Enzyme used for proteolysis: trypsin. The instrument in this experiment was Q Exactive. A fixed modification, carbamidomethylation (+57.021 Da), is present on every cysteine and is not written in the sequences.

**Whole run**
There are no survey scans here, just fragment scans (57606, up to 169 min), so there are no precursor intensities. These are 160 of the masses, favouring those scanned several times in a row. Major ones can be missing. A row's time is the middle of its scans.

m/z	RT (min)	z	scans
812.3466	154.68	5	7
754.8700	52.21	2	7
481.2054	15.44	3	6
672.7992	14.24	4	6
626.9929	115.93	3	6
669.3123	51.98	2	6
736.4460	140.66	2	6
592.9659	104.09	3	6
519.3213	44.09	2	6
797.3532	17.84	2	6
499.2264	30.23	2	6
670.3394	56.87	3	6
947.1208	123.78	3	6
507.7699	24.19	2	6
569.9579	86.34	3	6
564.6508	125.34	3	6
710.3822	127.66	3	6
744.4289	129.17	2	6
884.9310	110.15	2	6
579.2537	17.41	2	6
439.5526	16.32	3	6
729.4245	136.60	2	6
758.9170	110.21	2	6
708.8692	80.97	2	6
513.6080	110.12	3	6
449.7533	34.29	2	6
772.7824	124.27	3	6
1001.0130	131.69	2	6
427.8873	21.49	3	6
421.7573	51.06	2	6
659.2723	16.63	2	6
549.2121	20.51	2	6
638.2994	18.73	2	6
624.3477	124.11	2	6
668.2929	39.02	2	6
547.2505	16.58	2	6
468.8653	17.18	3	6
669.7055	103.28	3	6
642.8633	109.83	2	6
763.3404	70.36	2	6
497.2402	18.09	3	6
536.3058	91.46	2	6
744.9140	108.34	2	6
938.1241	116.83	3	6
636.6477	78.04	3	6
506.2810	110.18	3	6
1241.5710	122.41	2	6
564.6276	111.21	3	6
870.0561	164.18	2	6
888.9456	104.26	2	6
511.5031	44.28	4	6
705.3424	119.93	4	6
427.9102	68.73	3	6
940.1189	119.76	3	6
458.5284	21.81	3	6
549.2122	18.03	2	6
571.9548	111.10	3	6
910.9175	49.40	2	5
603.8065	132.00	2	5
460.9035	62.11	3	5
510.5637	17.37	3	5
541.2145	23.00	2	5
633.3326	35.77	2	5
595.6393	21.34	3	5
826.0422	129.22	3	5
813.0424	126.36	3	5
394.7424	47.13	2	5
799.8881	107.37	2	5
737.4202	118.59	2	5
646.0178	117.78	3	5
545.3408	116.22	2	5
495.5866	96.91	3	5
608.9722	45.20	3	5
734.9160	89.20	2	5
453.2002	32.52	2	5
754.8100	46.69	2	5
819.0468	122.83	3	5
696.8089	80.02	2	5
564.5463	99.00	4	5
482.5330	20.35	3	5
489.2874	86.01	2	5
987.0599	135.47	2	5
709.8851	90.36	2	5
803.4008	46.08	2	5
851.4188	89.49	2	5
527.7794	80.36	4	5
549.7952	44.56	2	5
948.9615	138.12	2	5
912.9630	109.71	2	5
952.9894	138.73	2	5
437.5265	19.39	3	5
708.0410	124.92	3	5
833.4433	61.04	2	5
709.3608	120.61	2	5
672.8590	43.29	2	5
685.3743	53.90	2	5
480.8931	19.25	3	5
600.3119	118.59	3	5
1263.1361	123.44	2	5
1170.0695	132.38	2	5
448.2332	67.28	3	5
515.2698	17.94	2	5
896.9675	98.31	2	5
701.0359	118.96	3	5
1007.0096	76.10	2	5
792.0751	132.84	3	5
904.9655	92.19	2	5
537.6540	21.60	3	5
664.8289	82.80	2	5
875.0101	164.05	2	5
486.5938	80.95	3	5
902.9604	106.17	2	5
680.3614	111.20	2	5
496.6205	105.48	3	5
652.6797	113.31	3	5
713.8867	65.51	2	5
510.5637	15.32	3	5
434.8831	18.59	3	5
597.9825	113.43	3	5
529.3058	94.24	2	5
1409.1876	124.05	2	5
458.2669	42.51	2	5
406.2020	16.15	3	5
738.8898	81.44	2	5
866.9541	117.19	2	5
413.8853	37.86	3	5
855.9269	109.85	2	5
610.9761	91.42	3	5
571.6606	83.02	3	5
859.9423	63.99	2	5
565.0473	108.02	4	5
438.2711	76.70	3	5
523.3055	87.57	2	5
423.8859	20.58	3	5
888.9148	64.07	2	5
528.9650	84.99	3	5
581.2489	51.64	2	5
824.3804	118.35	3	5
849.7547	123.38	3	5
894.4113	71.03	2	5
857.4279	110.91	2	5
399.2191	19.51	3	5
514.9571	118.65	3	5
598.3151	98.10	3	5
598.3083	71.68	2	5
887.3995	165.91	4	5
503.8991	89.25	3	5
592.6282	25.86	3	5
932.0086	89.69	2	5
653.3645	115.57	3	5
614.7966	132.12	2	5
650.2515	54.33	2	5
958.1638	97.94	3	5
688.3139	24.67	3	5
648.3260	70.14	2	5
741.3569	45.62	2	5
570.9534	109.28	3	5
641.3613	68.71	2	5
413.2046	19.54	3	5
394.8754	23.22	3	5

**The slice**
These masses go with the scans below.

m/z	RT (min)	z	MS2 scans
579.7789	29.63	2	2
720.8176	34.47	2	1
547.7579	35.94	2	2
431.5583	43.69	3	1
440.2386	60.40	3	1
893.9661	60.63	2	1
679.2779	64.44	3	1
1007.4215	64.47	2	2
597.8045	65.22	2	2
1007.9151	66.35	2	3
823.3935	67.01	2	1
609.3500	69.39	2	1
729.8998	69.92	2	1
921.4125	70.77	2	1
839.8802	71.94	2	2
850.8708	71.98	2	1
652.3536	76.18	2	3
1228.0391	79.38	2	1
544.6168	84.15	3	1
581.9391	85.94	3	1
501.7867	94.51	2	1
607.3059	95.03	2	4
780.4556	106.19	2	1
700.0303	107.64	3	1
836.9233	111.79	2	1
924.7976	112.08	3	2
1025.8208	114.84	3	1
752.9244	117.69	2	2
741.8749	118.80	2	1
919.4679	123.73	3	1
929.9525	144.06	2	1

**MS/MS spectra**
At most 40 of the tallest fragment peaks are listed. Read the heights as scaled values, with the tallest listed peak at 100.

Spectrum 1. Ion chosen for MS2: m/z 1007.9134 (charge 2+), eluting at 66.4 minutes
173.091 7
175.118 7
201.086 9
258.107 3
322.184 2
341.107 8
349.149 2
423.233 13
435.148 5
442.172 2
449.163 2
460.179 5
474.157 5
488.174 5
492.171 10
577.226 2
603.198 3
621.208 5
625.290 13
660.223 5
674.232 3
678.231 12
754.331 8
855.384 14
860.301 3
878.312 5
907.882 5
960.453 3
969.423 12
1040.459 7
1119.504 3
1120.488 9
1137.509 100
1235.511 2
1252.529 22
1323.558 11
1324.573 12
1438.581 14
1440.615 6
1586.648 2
Explained peaks:
- y1 +R, 175.118
- y2 +F, 322.184
- y3 +T, 423.233
- y5 +SD, 625.290
- y6 +E, 754.331
- y7 +T, 855.384
- y8 +N, 969.423
- y9 +A, 1040.459
- y10 +P, 1137.509
- y11 +D, 1252.529
- b2 +AE, 201.086
- b3 +G, 258.107
- b6 +N[+0.9840]GF, 577.226
- b9 +DAD, 878.312
- y10-H2O, 1119.504
- y10-NH3, 1120.488
- y11-NH3, 1235.511
- b7-H2O, 674.232
- b9-H2O, 860.301
- a2, 173.091
- internal N[+0.9840]GFD, 435.148
- internal FDAD, 449.163
Candidate sequences: {"AEGN[+0.9840]GFDADPANTESDTFR": "favoured, 80%"}

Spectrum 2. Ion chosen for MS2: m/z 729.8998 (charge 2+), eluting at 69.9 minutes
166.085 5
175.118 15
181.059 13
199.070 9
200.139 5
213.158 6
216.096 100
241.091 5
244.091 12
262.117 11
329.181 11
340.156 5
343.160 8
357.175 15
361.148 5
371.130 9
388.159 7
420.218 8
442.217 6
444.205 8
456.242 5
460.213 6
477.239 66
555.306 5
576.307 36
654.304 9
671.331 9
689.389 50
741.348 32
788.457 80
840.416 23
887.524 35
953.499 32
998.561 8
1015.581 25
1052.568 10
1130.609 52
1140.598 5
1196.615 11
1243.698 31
Explained peaks: -
Candidate sequences: no peptide assigned

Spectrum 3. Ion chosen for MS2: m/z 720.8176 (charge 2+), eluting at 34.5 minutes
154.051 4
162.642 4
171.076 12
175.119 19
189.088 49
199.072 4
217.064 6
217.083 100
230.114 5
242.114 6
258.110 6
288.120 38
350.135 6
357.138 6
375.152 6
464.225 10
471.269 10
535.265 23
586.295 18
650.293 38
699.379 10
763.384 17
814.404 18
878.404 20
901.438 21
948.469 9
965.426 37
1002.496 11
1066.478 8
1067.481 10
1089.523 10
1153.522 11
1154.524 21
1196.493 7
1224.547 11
Explained peaks:
- y1 +R, 175.119
- y4 +AM[+15.9949]A, 464.225
- y5 +A, 535.265
- y6 +D, 650.293
- y7 +I, 763.384
- y8 +D, 878.404
- y9 +S, 965.426
- y10 +T, 1066.478
- y11 +S, 1153.522
- y12 +A, 1224.547
- b2 +SE, 217.083
- b3 +A, 288.120
- b4 +S, 375.152
- y5-CH4SO, 471.269
- y6-CH4SO, 586.295
- y7-CH4SO, 699.379
- y8-CH4SO, 814.404
- y9-CH4SO, 901.438
- y11-CH4SO, 1089.523
- b2-H2O, 199.072
- b4-H2O, 357.138
- a2, 189.088
- internal DAA, 258.110
- y10+i, 1067.481
Candidate sequences: {"SEASTSDIDAAM[+15.9949]AR": "secure, 99%"}

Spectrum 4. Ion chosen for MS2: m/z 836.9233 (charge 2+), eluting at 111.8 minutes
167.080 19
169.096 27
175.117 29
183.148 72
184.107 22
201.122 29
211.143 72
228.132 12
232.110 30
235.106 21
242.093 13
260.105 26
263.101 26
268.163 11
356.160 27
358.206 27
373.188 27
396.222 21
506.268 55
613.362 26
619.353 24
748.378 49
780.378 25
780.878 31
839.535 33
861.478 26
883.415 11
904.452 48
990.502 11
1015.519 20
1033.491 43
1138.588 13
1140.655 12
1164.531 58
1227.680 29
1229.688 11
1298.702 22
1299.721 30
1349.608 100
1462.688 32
Explained peaks:
- y1 +R, 175.117
- y8, 904.452
- y9 +E, 1033.491
- y10 +M, 1164.531
- y12 +GQ, 1349.608
- y13 +I, 1462.688
- y14²⁺ +P, 780.378
- b2 +LP, 211.143
- a2, 183.148
- internal QM-CO, 232.110
- internal QM, 260.105
- internal PIG, 268.163
- internal PIGQ, 396.222
- y14²⁺+i, 780.878
Candidate sequences: {"LPIGQMEGVEEMLAR": "secure, 99%"}

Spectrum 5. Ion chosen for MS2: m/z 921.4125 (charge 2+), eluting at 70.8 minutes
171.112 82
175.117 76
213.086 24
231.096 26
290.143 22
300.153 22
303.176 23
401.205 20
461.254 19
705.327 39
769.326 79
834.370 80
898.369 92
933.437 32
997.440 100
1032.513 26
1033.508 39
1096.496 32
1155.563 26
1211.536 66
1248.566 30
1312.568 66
Explained peaks:
- y1 +R, 175.117
- y2 +D, 290.143
- y6, 769.326
- y7 +E, 898.369
- y8 +V, 997.440
- y9 +V, 1096.496
- y10 +D, 1211.536
- y11 +T, 1312.568
- b2 +GL, 171.112
- b3 +E, 300.153
- b4 +T, 401.205
- y6-CH4SO, 705.327
- y7-CH4SO, 834.370
- y8-CH4SO, 933.437
- internal ET-H2O, 213.086
- internal ET, 231.096
Candidate sequences: {"GLETETDVVEGM[+15.9949]QFDR": "secure, 99%"}

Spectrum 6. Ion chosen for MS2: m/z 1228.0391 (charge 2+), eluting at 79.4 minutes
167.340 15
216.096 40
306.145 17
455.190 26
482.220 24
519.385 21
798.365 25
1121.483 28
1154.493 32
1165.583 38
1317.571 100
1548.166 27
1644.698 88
Explained peaks:
- y4, 482.220
- y7 +TTN, 798.365
- y10 +NNQ, 1154.493
- y11 +Y, 1317.571
- y14 +NNV, 1644.698
- b2 +SQ, 216.096
- b10-NH3, 1121.483
Candidate sequences: {"SQFDGYINNVYNNQTTNGYDK": "probable, 90%"}

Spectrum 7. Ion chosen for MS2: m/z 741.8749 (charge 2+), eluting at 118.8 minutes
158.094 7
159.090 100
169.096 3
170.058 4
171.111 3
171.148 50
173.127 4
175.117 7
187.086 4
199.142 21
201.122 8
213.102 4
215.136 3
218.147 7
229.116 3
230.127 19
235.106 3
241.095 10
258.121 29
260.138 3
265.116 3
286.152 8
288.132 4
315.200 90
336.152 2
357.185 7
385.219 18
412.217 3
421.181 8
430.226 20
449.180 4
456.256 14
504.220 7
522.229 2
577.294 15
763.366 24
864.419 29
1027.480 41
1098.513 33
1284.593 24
Explained peaks:
- y2 +AK, 218.147
- y3 +P, 315.200
- y4 +D, 430.226
- y5 +F, 577.294
- y6 +W, 763.366
- y7 +T, 864.419
- y8 +Y, 1027.480
- y9 +A, 1098.513
- y10 +W, 1284.593
- b2 +VV, 199.142
- b3 +W, 385.219
- b4 +A, 456.256
- y2-NH3, 201.122
- y4-H2O, 412.217
- a2, 171.148
- internal PA, 169.096
- internal WA-CO, 230.127
- internal AY, 235.106
- internal WA, 258.121
- internal TW-CO, 260.138
- internal YT, 265.116
- internal VW, 286.152
- internal TW, 288.132
- internal AYT, 336.152
- internal WAY, 421.181
- internal WFD, 449.180
- internal WAYT, 522.229
- immonium W, 159.090
Candidate sequences: {"VVWAYTWFDPAK": "secure, 99%"}

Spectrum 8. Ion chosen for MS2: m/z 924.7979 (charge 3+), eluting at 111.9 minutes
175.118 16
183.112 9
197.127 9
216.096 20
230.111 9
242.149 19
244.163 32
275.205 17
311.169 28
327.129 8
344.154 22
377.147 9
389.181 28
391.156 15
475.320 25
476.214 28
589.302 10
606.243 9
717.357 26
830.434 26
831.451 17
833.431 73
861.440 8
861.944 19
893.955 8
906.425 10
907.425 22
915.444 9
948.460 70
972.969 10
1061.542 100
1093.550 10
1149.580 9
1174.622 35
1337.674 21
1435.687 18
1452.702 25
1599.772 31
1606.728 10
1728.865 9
Explained peaks:
- y2 +KK, 275.205
- y4 +SL, 475.320
- y8, 833.431
- y9 +D, 948.460
- y10 +I, 1061.542
- y11 +I, 1174.622
- y12 +Y, 1337.674
- y13 +D, 1452.702
- y14 +F, 1599.772
- b4, 476.214
- b5 +L, 589.302
- b6 +Q, 717.357
- b7 +I, 830.434
- b12, 1435.687
- b2-H2O, 183.112
- b3-H2O, 311.169
- internal SQ, 216.096
- internal TQ, 230.111
- internal LQ, 242.149
- internal SQQ, 344.154
- internal TQM[+15.9949], 377.147
- internal QM[+15.9949]L, 389.181
- internal QFD, 391.156
Candidate sequences: {"VTQM[+15.9949]LQISQQFDYIIDGGEDSLKK": "secure, 99%"}

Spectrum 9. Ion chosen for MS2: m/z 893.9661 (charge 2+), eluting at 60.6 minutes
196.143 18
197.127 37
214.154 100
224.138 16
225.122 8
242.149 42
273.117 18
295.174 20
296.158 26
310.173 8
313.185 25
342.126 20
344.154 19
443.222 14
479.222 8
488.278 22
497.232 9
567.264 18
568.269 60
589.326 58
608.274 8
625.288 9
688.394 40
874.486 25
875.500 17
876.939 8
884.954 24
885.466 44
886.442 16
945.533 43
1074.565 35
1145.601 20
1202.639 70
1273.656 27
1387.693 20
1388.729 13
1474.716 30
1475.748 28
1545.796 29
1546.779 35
Explained peaks:
- y4, 488.278
- y5 +T, 589.326
- y6 +V, 688.394
- y8 +SV, 874.486
- y9 +A, 945.533
- y10 +E, 1074.565
- y11 +A, 1145.601
- y12 +G, 1202.639
- y13 +A, 1273.656
- y14 +N, 1387.693
- y15 +S, 1474.716
- y16 +A, 1545.796
- b2 +QI, 242.149
- b3 +A, 313.185
- b2-H2O, 224.138
- b2-NH3, 225.122
- b3-H2O, 295.174
- b3-NH3, 296.158
- b5-NH3, 497.232
- b6-NH3, 568.269
- b7-NH3, 625.288
- a2, 214.154
- precursor-H2O²⁺, 884.954
- precursor-NH3²⁺, 885.466
- internal ASN, 273.117
- internal TNQ, 344.154
- internal VTNQ, 443.222
Candidate sequences: {"QIASNAGAEASVVTNQVK": "secure, 99%"}

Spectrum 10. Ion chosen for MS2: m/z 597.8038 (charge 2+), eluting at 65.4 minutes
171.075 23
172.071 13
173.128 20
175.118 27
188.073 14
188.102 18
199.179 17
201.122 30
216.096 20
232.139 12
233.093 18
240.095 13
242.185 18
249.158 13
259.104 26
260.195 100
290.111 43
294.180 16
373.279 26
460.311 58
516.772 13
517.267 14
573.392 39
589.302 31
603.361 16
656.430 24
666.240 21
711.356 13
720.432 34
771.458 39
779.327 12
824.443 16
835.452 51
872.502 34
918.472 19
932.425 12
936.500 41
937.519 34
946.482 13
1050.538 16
Explained peaks:
- y2 +LK, 260.195
- y3 +I, 373.279
- y4 +S, 460.311
- y5 +L, 573.392
- y6 +M[+15.9949], 720.432
- y7 +D, 835.452
- y8 +T, 936.500
- y9 +N, 1050.538
- b3 +SGN, 259.104
- y2-H2O, 242.185
- y6-CH4SO, 656.430
- y7-CH4SO, 771.458
- y8-CH4SO, 872.502
- y9-H2O²⁺, 516.772
- y9-NH3²⁺, 517.267
- internal GN, 172.071
- internal LS-CO, 173.128
- internal NT-CO, 188.102
- internal LS, 201.122
- internal NT, 216.096
Candidate sequences: {"SGNTDM[+15.9949]LSILK": "secure, 99%"}

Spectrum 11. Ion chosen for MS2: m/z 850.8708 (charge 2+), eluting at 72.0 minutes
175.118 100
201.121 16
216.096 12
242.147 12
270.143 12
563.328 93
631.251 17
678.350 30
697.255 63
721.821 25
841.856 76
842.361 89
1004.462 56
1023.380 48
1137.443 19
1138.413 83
Explained peaks: -
Candidate sequences: no peptide assigned

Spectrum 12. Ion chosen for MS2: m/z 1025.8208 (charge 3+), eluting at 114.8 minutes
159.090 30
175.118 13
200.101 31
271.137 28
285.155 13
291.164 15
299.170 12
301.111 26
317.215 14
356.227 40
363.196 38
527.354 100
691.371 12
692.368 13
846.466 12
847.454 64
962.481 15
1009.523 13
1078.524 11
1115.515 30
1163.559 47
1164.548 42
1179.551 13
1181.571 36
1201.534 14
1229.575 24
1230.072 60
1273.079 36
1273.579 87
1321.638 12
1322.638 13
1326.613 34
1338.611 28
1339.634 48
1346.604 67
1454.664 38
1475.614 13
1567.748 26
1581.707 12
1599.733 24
Explained peaks: -
Candidate sequences: unidentified

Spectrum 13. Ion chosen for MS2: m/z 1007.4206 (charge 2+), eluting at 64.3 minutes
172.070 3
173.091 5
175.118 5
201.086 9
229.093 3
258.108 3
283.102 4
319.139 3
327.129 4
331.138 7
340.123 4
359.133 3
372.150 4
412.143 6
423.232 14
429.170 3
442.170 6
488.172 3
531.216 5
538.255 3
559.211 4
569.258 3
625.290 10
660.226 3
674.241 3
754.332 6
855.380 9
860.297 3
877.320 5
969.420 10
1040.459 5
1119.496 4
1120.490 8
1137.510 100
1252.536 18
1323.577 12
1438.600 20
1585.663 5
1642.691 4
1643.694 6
Explained peaks:
- y1 +R, 175.118
- y3 +TF, 423.232
- y4 +D, 538.255
- y5 +S, 625.290
- y6 +E, 754.332
- y7 +T, 855.380
- y8 +N, 969.420
- y9 +A, 1040.459
- y10 +P, 1137.510
- y10²⁺, 569.258
- y11 +D, 1252.536
- y12 +A, 1323.577
- y13 +D, 1438.600
- y14 +F, 1585.663
- y15 +G, 1642.691
- b2 +AE, 201.086
- b3 +G, 258.108
- b4 +N, 372.150
- b5 +G, 429.170
- b9, 877.320
- y10-H2O, 1119.496
- y10-NH3, 1120.490
- b5-NH3, 412.143
- b6-NH3, 559.211
- b7-NH3, 674.241
- b9-NH3, 860.297
- a2, 173.091
- internal GN, 172.070
- internal GNG, 229.093
- internal NGF, 319.139
- y15+i, 1643.694
Candidate sequences: {"AEGNGFDADPANTESDTFR": "secure, 99%"}

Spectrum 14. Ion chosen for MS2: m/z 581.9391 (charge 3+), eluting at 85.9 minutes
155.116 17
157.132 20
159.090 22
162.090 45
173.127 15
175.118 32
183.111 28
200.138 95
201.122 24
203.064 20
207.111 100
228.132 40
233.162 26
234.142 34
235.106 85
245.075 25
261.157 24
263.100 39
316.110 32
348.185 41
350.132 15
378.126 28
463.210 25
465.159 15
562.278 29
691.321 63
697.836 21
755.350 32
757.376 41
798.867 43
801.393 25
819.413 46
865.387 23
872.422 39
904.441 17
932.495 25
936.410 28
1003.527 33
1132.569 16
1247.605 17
Explained peaks:
- y2 +SK, 234.142
- y3 +N, 348.185
- y4 +D, 463.210
- y5 +V, 562.278
- y6 +E, 691.321
- y7 +K, 819.413
- y8 +L, 932.495
- y9 +A, 1003.527
- y10 +E, 1132.569
- y11 +D, 1247.605
- y12²⁺ +F, 697.836
- y13²⁺ +D, 755.350
- y14²⁺ +S, 798.867
- b2 +FS, 235.106
- b3 +D, 350.132
- a2, 207.111
- internal SD, 203.064
- internal DE, 245.075
- internal DF, 263.100
- internal DEA, 316.110
- internal DFD, 378.126
- internal SDFD, 465.159
Candidate sequences: {"FSDFDEALKEVDNSK": "secure, 99%"}

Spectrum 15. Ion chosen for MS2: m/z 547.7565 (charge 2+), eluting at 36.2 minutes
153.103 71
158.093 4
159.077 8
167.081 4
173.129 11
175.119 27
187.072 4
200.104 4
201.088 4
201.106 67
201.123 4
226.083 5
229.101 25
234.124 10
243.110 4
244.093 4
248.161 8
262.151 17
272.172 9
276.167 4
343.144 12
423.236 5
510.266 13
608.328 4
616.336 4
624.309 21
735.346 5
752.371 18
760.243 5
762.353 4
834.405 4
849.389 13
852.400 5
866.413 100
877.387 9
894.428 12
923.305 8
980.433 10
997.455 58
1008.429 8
Explained peaks:
- y1 +R, 175.119
- y2 +T, 276.167
- y3 +F, 423.236
- y4 +S, 510.266
- y5 +N, 624.309
- y6 +Q, 752.371
- y7 +N, 866.413
- y8 +M, 997.455
- b2 +PM, 229.101
- b3 +N, 343.144
- y1-NH3, 158.093
- y6-NH3, 735.346
- y7-NH3, 849.389
- y8-NH3, 980.433
- a2, 201.106
- internal NQ, 243.110
Candidate sequences: {"PMNQNSFTR": "secure, 99%"}

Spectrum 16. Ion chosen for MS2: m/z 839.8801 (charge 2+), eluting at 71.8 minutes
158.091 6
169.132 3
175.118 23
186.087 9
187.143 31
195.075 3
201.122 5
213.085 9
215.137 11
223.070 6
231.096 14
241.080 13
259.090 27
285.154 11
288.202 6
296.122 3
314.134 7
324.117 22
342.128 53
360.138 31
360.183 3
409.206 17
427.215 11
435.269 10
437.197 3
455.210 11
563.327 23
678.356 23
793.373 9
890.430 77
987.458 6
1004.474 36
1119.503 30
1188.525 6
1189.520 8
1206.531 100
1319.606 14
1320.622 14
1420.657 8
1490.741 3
Explained peaks:
- y1 +R, 175.118
- y2 +L, 288.202
- y3 +F, 435.269
- y4 +Q, 563.327
- y5 +D, 678.356
- y6 +D, 793.373
- y7 +P, 890.430
- y8 +N, 1004.474
- y9 +D, 1119.503
- y10 +S, 1206.531
- y11 +I, 1319.606
- y12 +T, 1420.657
- b2 +EE, 259.090
- b3 +T, 360.138
- y1-NH3, 158.091
- y10-H2O, 1188.525
- b2-H2O, 241.080
- b3-H2O, 342.128
- b4-H2O, 455.210
- a2, 231.096
- internal TI-CO, 187.143
- internal IS, 201.122
- internal PD, 213.085
- internal TI, 215.137
- y10-H2O+i, 1189.520
Candidate sequences: {"EETISDNPDDQFLR": "secure, 99%"}

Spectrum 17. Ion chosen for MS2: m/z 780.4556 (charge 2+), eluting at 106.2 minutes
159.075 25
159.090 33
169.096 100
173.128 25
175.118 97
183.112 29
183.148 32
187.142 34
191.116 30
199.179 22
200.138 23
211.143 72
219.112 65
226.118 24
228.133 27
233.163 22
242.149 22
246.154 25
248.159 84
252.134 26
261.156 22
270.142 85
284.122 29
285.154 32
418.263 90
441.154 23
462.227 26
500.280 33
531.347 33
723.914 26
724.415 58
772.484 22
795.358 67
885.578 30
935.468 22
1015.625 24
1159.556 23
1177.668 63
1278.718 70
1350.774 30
Explained peaks:
- y2 +TK, 248.159
- y4 +GI, 418.263
- y5 +L, 531.347
- y7 +QL, 772.484
- y8 +I, 885.578
- y10 +YE, 1177.668
- y11 +T, 1278.718
- y13²⁺ +PA, 723.914
- b2 +IP, 211.143
- a2, 183.148
- internal PAT-H2O, 252.134
- internal PAT, 270.142
Candidate sequences: {"IPATYEIQLLGITK": "secure, 99%"}

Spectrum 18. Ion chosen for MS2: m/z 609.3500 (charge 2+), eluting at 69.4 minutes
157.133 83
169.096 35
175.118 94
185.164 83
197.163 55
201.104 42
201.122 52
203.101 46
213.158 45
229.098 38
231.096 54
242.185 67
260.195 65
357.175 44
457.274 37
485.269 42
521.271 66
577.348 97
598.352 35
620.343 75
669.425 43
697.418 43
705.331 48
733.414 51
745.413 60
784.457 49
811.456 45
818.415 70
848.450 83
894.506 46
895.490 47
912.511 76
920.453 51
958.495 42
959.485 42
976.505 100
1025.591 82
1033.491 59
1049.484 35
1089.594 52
Explained peaks:
- y2 +LK, 260.195
- y5 +GGM[+15.9949], 521.271
- y6 +V, 620.343
- y9 +DLQ, 976.505
- y10 +L, 1089.594
- b2 +KL, 242.185
- b5 +DLQ, 598.352
- b6 +V, 697.418
- b8 +GG, 811.456
- b9 +M[+15.9949], 958.495
- y5-CH4SO, 457.274
- y9-CH4SO, 912.511
- y9-NH3, 959.485
- y10-CH4SO, 1025.591
- a6, 669.425
- precursor-CH4SO²⁺, 577.348
- internal DLQ, 357.175
Candidate sequences: {"KLDLQVGGM[+15.9949]LK": "probable, 95%"}

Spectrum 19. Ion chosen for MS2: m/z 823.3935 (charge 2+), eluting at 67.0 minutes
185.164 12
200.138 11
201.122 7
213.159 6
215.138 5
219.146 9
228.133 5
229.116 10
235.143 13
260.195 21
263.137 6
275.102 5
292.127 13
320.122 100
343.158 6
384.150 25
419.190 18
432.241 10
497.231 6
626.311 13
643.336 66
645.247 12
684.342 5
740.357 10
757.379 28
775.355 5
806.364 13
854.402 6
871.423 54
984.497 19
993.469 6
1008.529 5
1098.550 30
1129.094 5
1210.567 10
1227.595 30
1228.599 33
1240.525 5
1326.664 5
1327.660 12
Explained peaks:
- y2 +IK, 260.195
- y4 +GD, 432.241
- y6 +PN, 643.336
- y7 +N, 757.379
- y8 +N, 871.423
- y9 +I, 984.497
- y10 +N, 1098.550
- y11 +E, 1227.595
- y12 +V, 1326.664
- b3 +DGF, 320.122
- b4 +V, 419.190
- b7 +ENI, 775.355
- y6-NH3, 626.311
- y7-NH3, 740.357
- y8-NH3, 854.402
- y11-NH3, 1210.567
- b6-NH3, 645.247
- a3, 292.127
- internal NI-CO, 200.138
- internal VE-CO, 201.122
- internal NI, 228.133
- internal VE, 229.116
- internal VEN, 343.158
- internal PNGD, 384.150
- internal PNGDI, 497.231
- y11+i, 1228.599
Candidate sequences: {"DGFVENINNPNGDIK": "secure, 99%"}

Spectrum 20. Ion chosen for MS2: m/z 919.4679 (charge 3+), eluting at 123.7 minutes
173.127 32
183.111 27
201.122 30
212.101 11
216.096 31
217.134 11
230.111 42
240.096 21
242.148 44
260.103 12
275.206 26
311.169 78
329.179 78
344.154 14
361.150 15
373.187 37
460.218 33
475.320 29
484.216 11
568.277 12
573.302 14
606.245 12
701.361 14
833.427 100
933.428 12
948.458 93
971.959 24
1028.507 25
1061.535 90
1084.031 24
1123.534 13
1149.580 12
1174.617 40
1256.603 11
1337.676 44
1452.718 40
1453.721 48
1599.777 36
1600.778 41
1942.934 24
Relative to scan 8, this peptide measures about 15.99 Da lighter. Recurring here: that scan's y4, y8, y9, y10, y11, y12, y13 and y14. Moved by the same mass: that scan's b4 to 460.218, b5 to 573.302, b6 to 701.361.
Explained peaks:
- y2 +KK, 275.206
- y4 +SL, 475.320
- y8, 833.427
- y9 +D, 948.458
- y10 +I, 1061.535
- y11 +I, 1174.617
- y12 +Y, 1337.676
- y13 +D, 1452.718
- y14 +F, 1599.777
- y17 +SQQ, 1942.934
- y17²⁺, 971.959
- y18²⁺ +I, 1028.507
- b2 +VT, 201.122
- b3 +Q, 329.179
- b4 +M, 460.218
- b5 +L, 573.302
- b6 +Q, 701.361
- y19-NH3²⁺, 1084.031
- b2-H2O, 183.111
- b3-H2O, 311.169
- a2, 173.127
- internal TQ-H2O, 212.101
- internal SQ, 216.096
- internal TQ, 230.111
- internal LQ, 242.148
- internal QM, 260.103
- internal SQQ, 344.154
- internal TQM, 361.150
- internal QML, 373.187
- y13+i, 1453.721
- y14+i, 1600.778
Candidate sequences: {"VTQMLQISQQFDYIIDGGEDSLKK": "secure, 99%"}

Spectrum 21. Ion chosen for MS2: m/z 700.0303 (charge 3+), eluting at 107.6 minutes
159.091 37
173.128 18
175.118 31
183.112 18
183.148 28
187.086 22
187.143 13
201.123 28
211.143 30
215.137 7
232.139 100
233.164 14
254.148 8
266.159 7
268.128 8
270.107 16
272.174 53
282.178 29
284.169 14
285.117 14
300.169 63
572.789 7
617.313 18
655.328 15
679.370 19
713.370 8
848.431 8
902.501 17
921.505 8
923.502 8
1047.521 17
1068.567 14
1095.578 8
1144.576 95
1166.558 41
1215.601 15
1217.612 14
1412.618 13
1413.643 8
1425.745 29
Explained peaks:
- y2 +HK, 284.169
- y4 +WF, 617.313
- y8, 1047.521
- y9 +P, 1144.576
- y9²⁺, 572.789
- y10 +A, 1215.601
- y12 +PL, 1425.745
- y12²⁺, 713.370
- b2 +LW, 300.169
- y2-H2O, 266.159
- b7-H2O, 655.328
- a2, 272.174
- internal PL-CO, 183.148
- internal TI-CO, 187.143
- internal PL, 211.143
- internal TI, 215.137
- internal APL, 282.178
- immonium W, 159.091
Candidate sequences: {"LWASGSAPLAPSTIEWFHK": "probable, 90%"}

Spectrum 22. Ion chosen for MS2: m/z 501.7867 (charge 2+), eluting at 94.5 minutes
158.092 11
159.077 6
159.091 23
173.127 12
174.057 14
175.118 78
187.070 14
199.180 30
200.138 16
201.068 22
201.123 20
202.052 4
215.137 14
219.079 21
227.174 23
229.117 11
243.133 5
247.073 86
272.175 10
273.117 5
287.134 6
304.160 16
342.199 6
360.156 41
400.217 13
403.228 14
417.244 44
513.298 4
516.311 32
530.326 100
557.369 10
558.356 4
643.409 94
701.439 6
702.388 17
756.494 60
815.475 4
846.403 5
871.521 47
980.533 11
Explained peaks:
- y1 +R, 175.118
- y2 +E, 304.160
- y3 +L, 417.244
- y4 +L, 530.326
- y5 +I, 643.409
- y6 +I, 756.494
- y7 +D, 871.521
- b2 +MD, 247.073
- b3 +I, 360.156
- y1-NH3, 158.092
- y2-NH3, 287.134
- y3-NH3, 400.217
- y4-NH3, 513.298
- a2, 219.079
- internal II-CO, 199.180
- internal DI-CO, 201.123
- internal LE-CO, 215.137
- internal II, 227.174
- internal DI, 229.117
- internal LE, 243.133
- internal DII, 342.199
Candidate sequences: {"MDIILLER": "secure, 99%"}

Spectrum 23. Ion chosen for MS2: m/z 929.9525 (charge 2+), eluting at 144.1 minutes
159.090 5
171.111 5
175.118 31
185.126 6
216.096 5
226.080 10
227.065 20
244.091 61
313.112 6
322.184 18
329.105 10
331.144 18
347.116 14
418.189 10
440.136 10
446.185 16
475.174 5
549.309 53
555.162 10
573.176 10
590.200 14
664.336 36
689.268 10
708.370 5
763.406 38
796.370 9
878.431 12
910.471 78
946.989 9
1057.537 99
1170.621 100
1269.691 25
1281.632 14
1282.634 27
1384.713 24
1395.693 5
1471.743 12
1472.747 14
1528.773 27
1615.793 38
Explained peaks:
- y1 +R, 175.118
- y2 +F, 322.184
- y4 +NI, 549.309
- y5 +D, 664.336
- y6 +V, 763.406
- y7 +F, 910.471
- y8 +F, 1057.537
- y9 +L, 1170.621
- y10 +V, 1269.691
- y11 +D, 1384.713
- y12 +S, 1471.743
- y13 +G, 1528.773
- y14 +S, 1615.793
- b2 +DQ, 244.091
- b5 +SGS, 475.174
- b6 +D, 590.200
- b7 +V, 689.268
- b2-H2O, 226.080
- b2-NH3, 227.065
- b3-H2O, 313.112
- b6-NH3, 573.176
- a2, 216.096
- internal SGSD, 347.116
- y12+i, 1472.747
Candidate sequences: {"DQSGSDVLFFVDNIFR": "secure, 99%"}

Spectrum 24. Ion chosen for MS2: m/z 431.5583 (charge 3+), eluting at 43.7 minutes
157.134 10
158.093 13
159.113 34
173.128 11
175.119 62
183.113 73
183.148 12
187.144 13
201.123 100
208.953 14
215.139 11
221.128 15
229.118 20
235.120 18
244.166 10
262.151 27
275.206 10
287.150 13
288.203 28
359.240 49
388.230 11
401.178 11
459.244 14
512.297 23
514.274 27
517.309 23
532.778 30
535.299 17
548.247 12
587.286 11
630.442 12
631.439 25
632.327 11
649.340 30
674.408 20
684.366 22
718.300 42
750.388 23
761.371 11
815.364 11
Explained peaks:
- y1 +R, 175.119
- y2 +I, 288.203
- y3 +A, 359.240
- y5 +GT, 517.309
- y7 +ED, 761.371
- y8²⁺ +R, 459.244
- y9²⁺ +F, 532.778
- b2 +EV, 229.118
- y1-NH3, 158.093
- b4-H2O, 514.274
- b7-H2O, 815.364
- a2, 201.123
- internal RED, 401.178
- internal FRED, 548.247
Candidate sequences: {"EVFREDGTAIR": "secure, 99%"}

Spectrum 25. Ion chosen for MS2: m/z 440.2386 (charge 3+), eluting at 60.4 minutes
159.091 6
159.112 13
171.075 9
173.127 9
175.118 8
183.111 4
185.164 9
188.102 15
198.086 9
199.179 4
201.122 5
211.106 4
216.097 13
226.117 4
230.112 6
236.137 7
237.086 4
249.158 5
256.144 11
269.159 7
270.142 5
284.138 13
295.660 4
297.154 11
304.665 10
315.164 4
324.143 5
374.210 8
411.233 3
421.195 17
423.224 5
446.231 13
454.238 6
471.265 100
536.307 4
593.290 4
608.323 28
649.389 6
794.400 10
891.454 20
Explained peaks:
- y1 +R, 175.118
- y4 +GAA, 374.210
- y5 +P, 471.265
- y5²⁺, 236.137
- y6 +H, 608.323
- y6²⁺, 304.665
- y7 +W, 794.400
- y8 +P, 891.454
- y8²⁺, 446.231
- b2 +NT, 216.097
- b3 +V, 315.164
- y5-NH3, 454.238
- b2-H2O, 198.086
- b3-H2O, 297.154
- a2, 188.102
- internal TV-CO, 173.127
- internal TV-H2O, 183.111
- internal TV, 201.122
- internal PGA, 226.117
- internal PW-CO, 256.144
- internal PW, 284.138
- internal WH, 324.143
- internal PWH, 421.195
- immonium W, 159.091
Candidate sequences: {"NTVIPWHPGAAR": "secure, 99%"}

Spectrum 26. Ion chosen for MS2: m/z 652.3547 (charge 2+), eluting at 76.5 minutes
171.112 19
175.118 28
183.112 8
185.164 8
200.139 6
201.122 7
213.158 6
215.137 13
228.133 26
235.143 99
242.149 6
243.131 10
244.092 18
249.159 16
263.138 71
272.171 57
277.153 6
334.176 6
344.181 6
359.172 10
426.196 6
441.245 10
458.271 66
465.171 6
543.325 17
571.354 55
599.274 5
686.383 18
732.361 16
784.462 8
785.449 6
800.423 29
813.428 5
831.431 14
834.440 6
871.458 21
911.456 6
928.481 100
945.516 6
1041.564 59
Explained peaks:
- y1 +R, 175.118
- y4 +PSV, 458.271
- y5 +L, 571.354
- y6 +D, 686.383
- y7 +N, 800.423
- y8 +A, 871.458
- y9 +G, 928.481
- y10 +L, 1041.564
- b2 +VY, 263.138
- y4-NH3, 441.245
- y9-NH3, 911.456
- a2, 235.143
- internal LG, 171.112
- internal LGA, 242.149
- internal YL-CO, 249.159
- internal YL, 277.153
- internal YLG, 334.176
Candidate sequences: {"VYLGANDLPSVR": "secure, 99%"}

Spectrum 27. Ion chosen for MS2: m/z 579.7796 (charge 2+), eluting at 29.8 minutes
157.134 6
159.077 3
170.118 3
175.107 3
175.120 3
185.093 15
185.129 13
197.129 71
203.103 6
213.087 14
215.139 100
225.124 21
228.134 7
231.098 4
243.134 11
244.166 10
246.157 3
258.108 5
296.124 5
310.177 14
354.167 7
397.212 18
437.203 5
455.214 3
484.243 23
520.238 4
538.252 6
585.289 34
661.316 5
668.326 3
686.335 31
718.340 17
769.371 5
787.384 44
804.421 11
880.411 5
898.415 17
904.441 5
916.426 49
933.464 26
Explained peaks:
- y2 +YK, 310.177
- y3 +S, 397.212
- y4 +S, 484.243
- y5 +T, 585.289
- y6 +T, 686.335
- y7 +T, 787.384
- y8 +E, 916.426
- b2 +EI, 243.134
- y6-H2O, 668.326
- y7-H2O, 769.371
- y8-H2O, 898.415
- b2-H2O, 225.124
- b3-H2O, 354.167
- b4-H2O, 455.214
- a2, 215.139
- internal TT-CO, 175.107
- internal TT-H2O, 185.093
- internal TT, 203.103
- internal ET-H2O, 213.087
- internal ET, 231.098
Candidate sequences: {"EIETTTSSYK": "secure, 99%"}

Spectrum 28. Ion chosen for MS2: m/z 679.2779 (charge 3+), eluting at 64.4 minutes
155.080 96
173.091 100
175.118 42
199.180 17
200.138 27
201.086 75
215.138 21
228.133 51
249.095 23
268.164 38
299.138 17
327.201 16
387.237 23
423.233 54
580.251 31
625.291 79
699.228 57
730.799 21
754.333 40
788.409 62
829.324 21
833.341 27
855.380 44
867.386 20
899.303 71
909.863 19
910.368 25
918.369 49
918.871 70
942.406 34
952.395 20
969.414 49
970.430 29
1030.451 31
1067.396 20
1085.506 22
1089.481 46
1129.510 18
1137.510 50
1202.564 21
Relative to scan 13, the neutral mass is about 21.99 Da heavier. Recurring here: that scan's b2, y1, y3, y5, y6, y7, y8 and y10. Shifted by that mass: that scan's b9 to 899.303.
Explained peaks:
- y1 +R, 175.118
- y3 +TF, 423.233
- y5 +SD, 625.291
- y6 +E, 754.333
- y7 +T, 855.380
- y8 +N, 969.414
- y10 +PA, 1137.510
- y13²⁺ +DAD[+21.9819], 730.799
- y17²⁺, 918.369
- b2 +AE, 201.086
- b9, 899.303
- b11 +PA, 1067.396
- y8-NH3, 952.395
- y17-NH3²⁺, 909.863
- a2, 173.091
- y17-NH3²⁺+i, 910.368
- y17²⁺+i, 918.871
Candidate sequences: {"AEGNGFDADPANTESDTFR + a sodium ion in place of a proton (+21.982 Da) (site open)": "probable, 90%"}

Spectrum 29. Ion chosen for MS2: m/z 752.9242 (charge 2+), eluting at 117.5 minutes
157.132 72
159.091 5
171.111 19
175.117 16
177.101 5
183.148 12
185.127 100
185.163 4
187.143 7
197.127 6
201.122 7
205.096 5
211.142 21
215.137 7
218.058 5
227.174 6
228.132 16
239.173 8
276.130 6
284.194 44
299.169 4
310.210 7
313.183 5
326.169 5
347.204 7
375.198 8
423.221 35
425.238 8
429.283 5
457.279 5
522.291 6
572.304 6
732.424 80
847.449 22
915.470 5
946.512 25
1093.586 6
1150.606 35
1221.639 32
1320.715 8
Explained peaks:
- y3 +FEK, 423.221
- y4 +V, 522.291
- y6 +PL, 732.424
- y7 +D, 847.449
- y8 +V, 946.512
- y9 +F, 1093.586
- y10 +G, 1150.606
- y11 +A, 1221.639
- y12 +V, 1320.715
- b2 +AI, 185.127
- b3 +V, 284.194
- a2, 157.132
- internal VA, 171.111
- internal GF-CO, 177.101
- internal PL-CO, 183.148
- internal GF, 205.096
- internal PL, 211.142
- internal VAG, 228.132
- internal AGF, 276.130
- internal PLV, 310.210
- internal DPL, 326.169
- internal VAGF, 375.198
- internal VDPL, 425.238
- internal PLVF, 457.279
Candidate sequences: {"AIVAGFVDPLVFEK": "secure, 99%"}

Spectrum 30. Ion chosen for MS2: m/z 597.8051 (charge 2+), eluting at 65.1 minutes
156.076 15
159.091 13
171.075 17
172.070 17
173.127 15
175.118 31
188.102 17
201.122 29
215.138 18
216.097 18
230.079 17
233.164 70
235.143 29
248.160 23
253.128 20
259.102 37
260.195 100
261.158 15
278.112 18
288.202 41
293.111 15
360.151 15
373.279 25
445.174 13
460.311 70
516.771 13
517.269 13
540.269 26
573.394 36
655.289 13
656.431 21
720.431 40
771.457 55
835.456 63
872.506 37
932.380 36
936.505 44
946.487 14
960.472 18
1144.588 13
Same precursor as scan 10 and at about the same time. The peaks in common include scan 10's b3, y2, y3, y4, y5, y6, y7 and y8.
Explained peaks:
- y2 +LK, 260.195
- y3 +I, 373.279
- y4 +S, 460.311
- y5 +L, 573.394
- y6 +M[+15.9949], 720.431
- y7 +D, 835.456
- y8 +T, 936.505
- b3 +SGN, 259.102
- b4 +T, 360.151
- y6-CH4SO, 656.431
- y7-CH4SO, 771.457
- y8-CH4SO, 872.506
- y9-H2O²⁺, 516.771
- y9-H2O²⁺+i, 517.269
Candidate sequences: {"SGNTDM[+15.9949]LSILK": "secure, 99%"}

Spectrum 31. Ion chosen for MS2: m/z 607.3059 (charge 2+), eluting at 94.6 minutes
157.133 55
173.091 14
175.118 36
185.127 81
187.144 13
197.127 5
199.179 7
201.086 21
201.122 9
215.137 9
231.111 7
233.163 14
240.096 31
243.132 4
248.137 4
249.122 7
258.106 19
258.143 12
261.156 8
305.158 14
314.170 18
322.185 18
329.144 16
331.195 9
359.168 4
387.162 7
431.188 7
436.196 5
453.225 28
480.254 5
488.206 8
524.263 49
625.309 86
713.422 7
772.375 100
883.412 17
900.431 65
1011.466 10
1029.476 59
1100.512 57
Explained peaks:
- y1 +R, 175.118
- y2 +F, 322.185
- y3 +M, 453.225
- y4 +A, 524.263
- y5 +T, 625.309
- y6 +F, 772.375
- y7 +Q, 900.431
- y8 +E, 1029.476
- y9 +A, 1100.512
- b2 +IA, 185.127
- b3 +E, 314.170
- y2-NH3, 305.158
- y3-NH3, 436.196
- y7-NH3, 883.412
- y8-H2O, 1011.466
- a2, 157.133
- internal TA, 173.091
- internal AE, 201.086
- internal FT-H2O, 231.111
- internal EQ-H2O, 240.096
- internal FT, 249.122
- internal EQ, 258.106
- internal AEQ, 329.144
Candidate sequences: {"IAEQFTAMFR": "secure, 99%"}

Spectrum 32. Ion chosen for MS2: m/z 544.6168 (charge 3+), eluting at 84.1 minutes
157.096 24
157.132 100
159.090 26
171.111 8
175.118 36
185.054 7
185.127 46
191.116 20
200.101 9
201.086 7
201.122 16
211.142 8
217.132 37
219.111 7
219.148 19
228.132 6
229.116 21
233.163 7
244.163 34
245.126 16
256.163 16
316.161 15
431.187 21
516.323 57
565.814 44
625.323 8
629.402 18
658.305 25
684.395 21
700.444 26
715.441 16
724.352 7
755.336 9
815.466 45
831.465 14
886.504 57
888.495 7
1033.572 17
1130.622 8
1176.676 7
Explained peaks:
- y1 +R, 175.118
- y5, 516.323
- y6 +I, 629.402
- y7 +A, 700.444
- y8 +D, 815.466
- y9 +A, 886.504
- y10 +F, 1033.572
- y11 +P, 1130.622
- y11²⁺, 565.814
- y14²⁺ +DSD, 724.352
- b2 +AL, 185.127
- a2, 157.132
- internal GV, 157.096
- internal IG, 171.111
- internal FA-CO, 191.116
- internal LD-CO, 201.122
- internal PF-CO, 217.132
- internal FA, 219.111
- internal IGG, 228.132
- internal LD, 229.116
- internal PF, 245.126
- internal PFA, 316.161
- internal DPFA, 431.187
Candidate sequences: {"ALDSDPFADAIGGVKR": "secure, 99%"}

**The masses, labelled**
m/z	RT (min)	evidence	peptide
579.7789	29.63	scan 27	EIETTTSSYK
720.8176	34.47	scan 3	SEASTSDIDAAM[+15.9949]AR
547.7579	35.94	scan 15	PMNQNSFTR
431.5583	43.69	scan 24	EVFREDGTAIR
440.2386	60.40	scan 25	NTVIPWHPGAAR
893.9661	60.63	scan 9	QIASNAGAEASVVTNQVK
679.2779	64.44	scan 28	AEGNGFDADPANTESDTFR with a sodium ion in place of a proton (+21.982 Da) (unlocalised)
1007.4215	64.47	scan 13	AEGNGFDADPANTESDTFR
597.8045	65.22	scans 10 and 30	SGNTDM[+15.9949]LSILK
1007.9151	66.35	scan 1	AEGN[+0.9840]GFDADPANTESDTFR (uncertain)
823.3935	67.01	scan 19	DGFVENINNPNGDIK
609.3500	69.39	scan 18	KLDLQVGGM[+15.9949]LK
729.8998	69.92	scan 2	not assigned
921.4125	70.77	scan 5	GLETETDVVEGM[+15.9949]QFDR
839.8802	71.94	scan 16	EETISDNPDDQFLR
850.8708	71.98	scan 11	not assigned
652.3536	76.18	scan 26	VYLGANDLPSVR
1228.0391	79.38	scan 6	SQFDGYINNVYNNQTTNGYDK
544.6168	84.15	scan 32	ALDSDPFADAIGGVKR
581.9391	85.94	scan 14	FSDFDEALKEVDNSK
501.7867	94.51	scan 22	MDIILLER
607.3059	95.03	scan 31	IAEQFTAMFR
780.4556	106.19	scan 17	IPATYEIQLLGITK
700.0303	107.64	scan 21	LWASGSAPLAPSTIEWFHK
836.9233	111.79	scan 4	LPIGQMEGVEEMLAR
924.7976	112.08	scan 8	VTQM[+15.9949]LQISQQFDYIIDGGEDSLKK
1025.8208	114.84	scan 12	not assigned
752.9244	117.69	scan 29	AIVAGFVDPLVFEK
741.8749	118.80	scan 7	VVWAYTWFDPAK
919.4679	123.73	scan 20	VTQMLQISQQFDYIIDGGEDSLKK
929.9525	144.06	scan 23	DQSGSDVLFFVDNIFR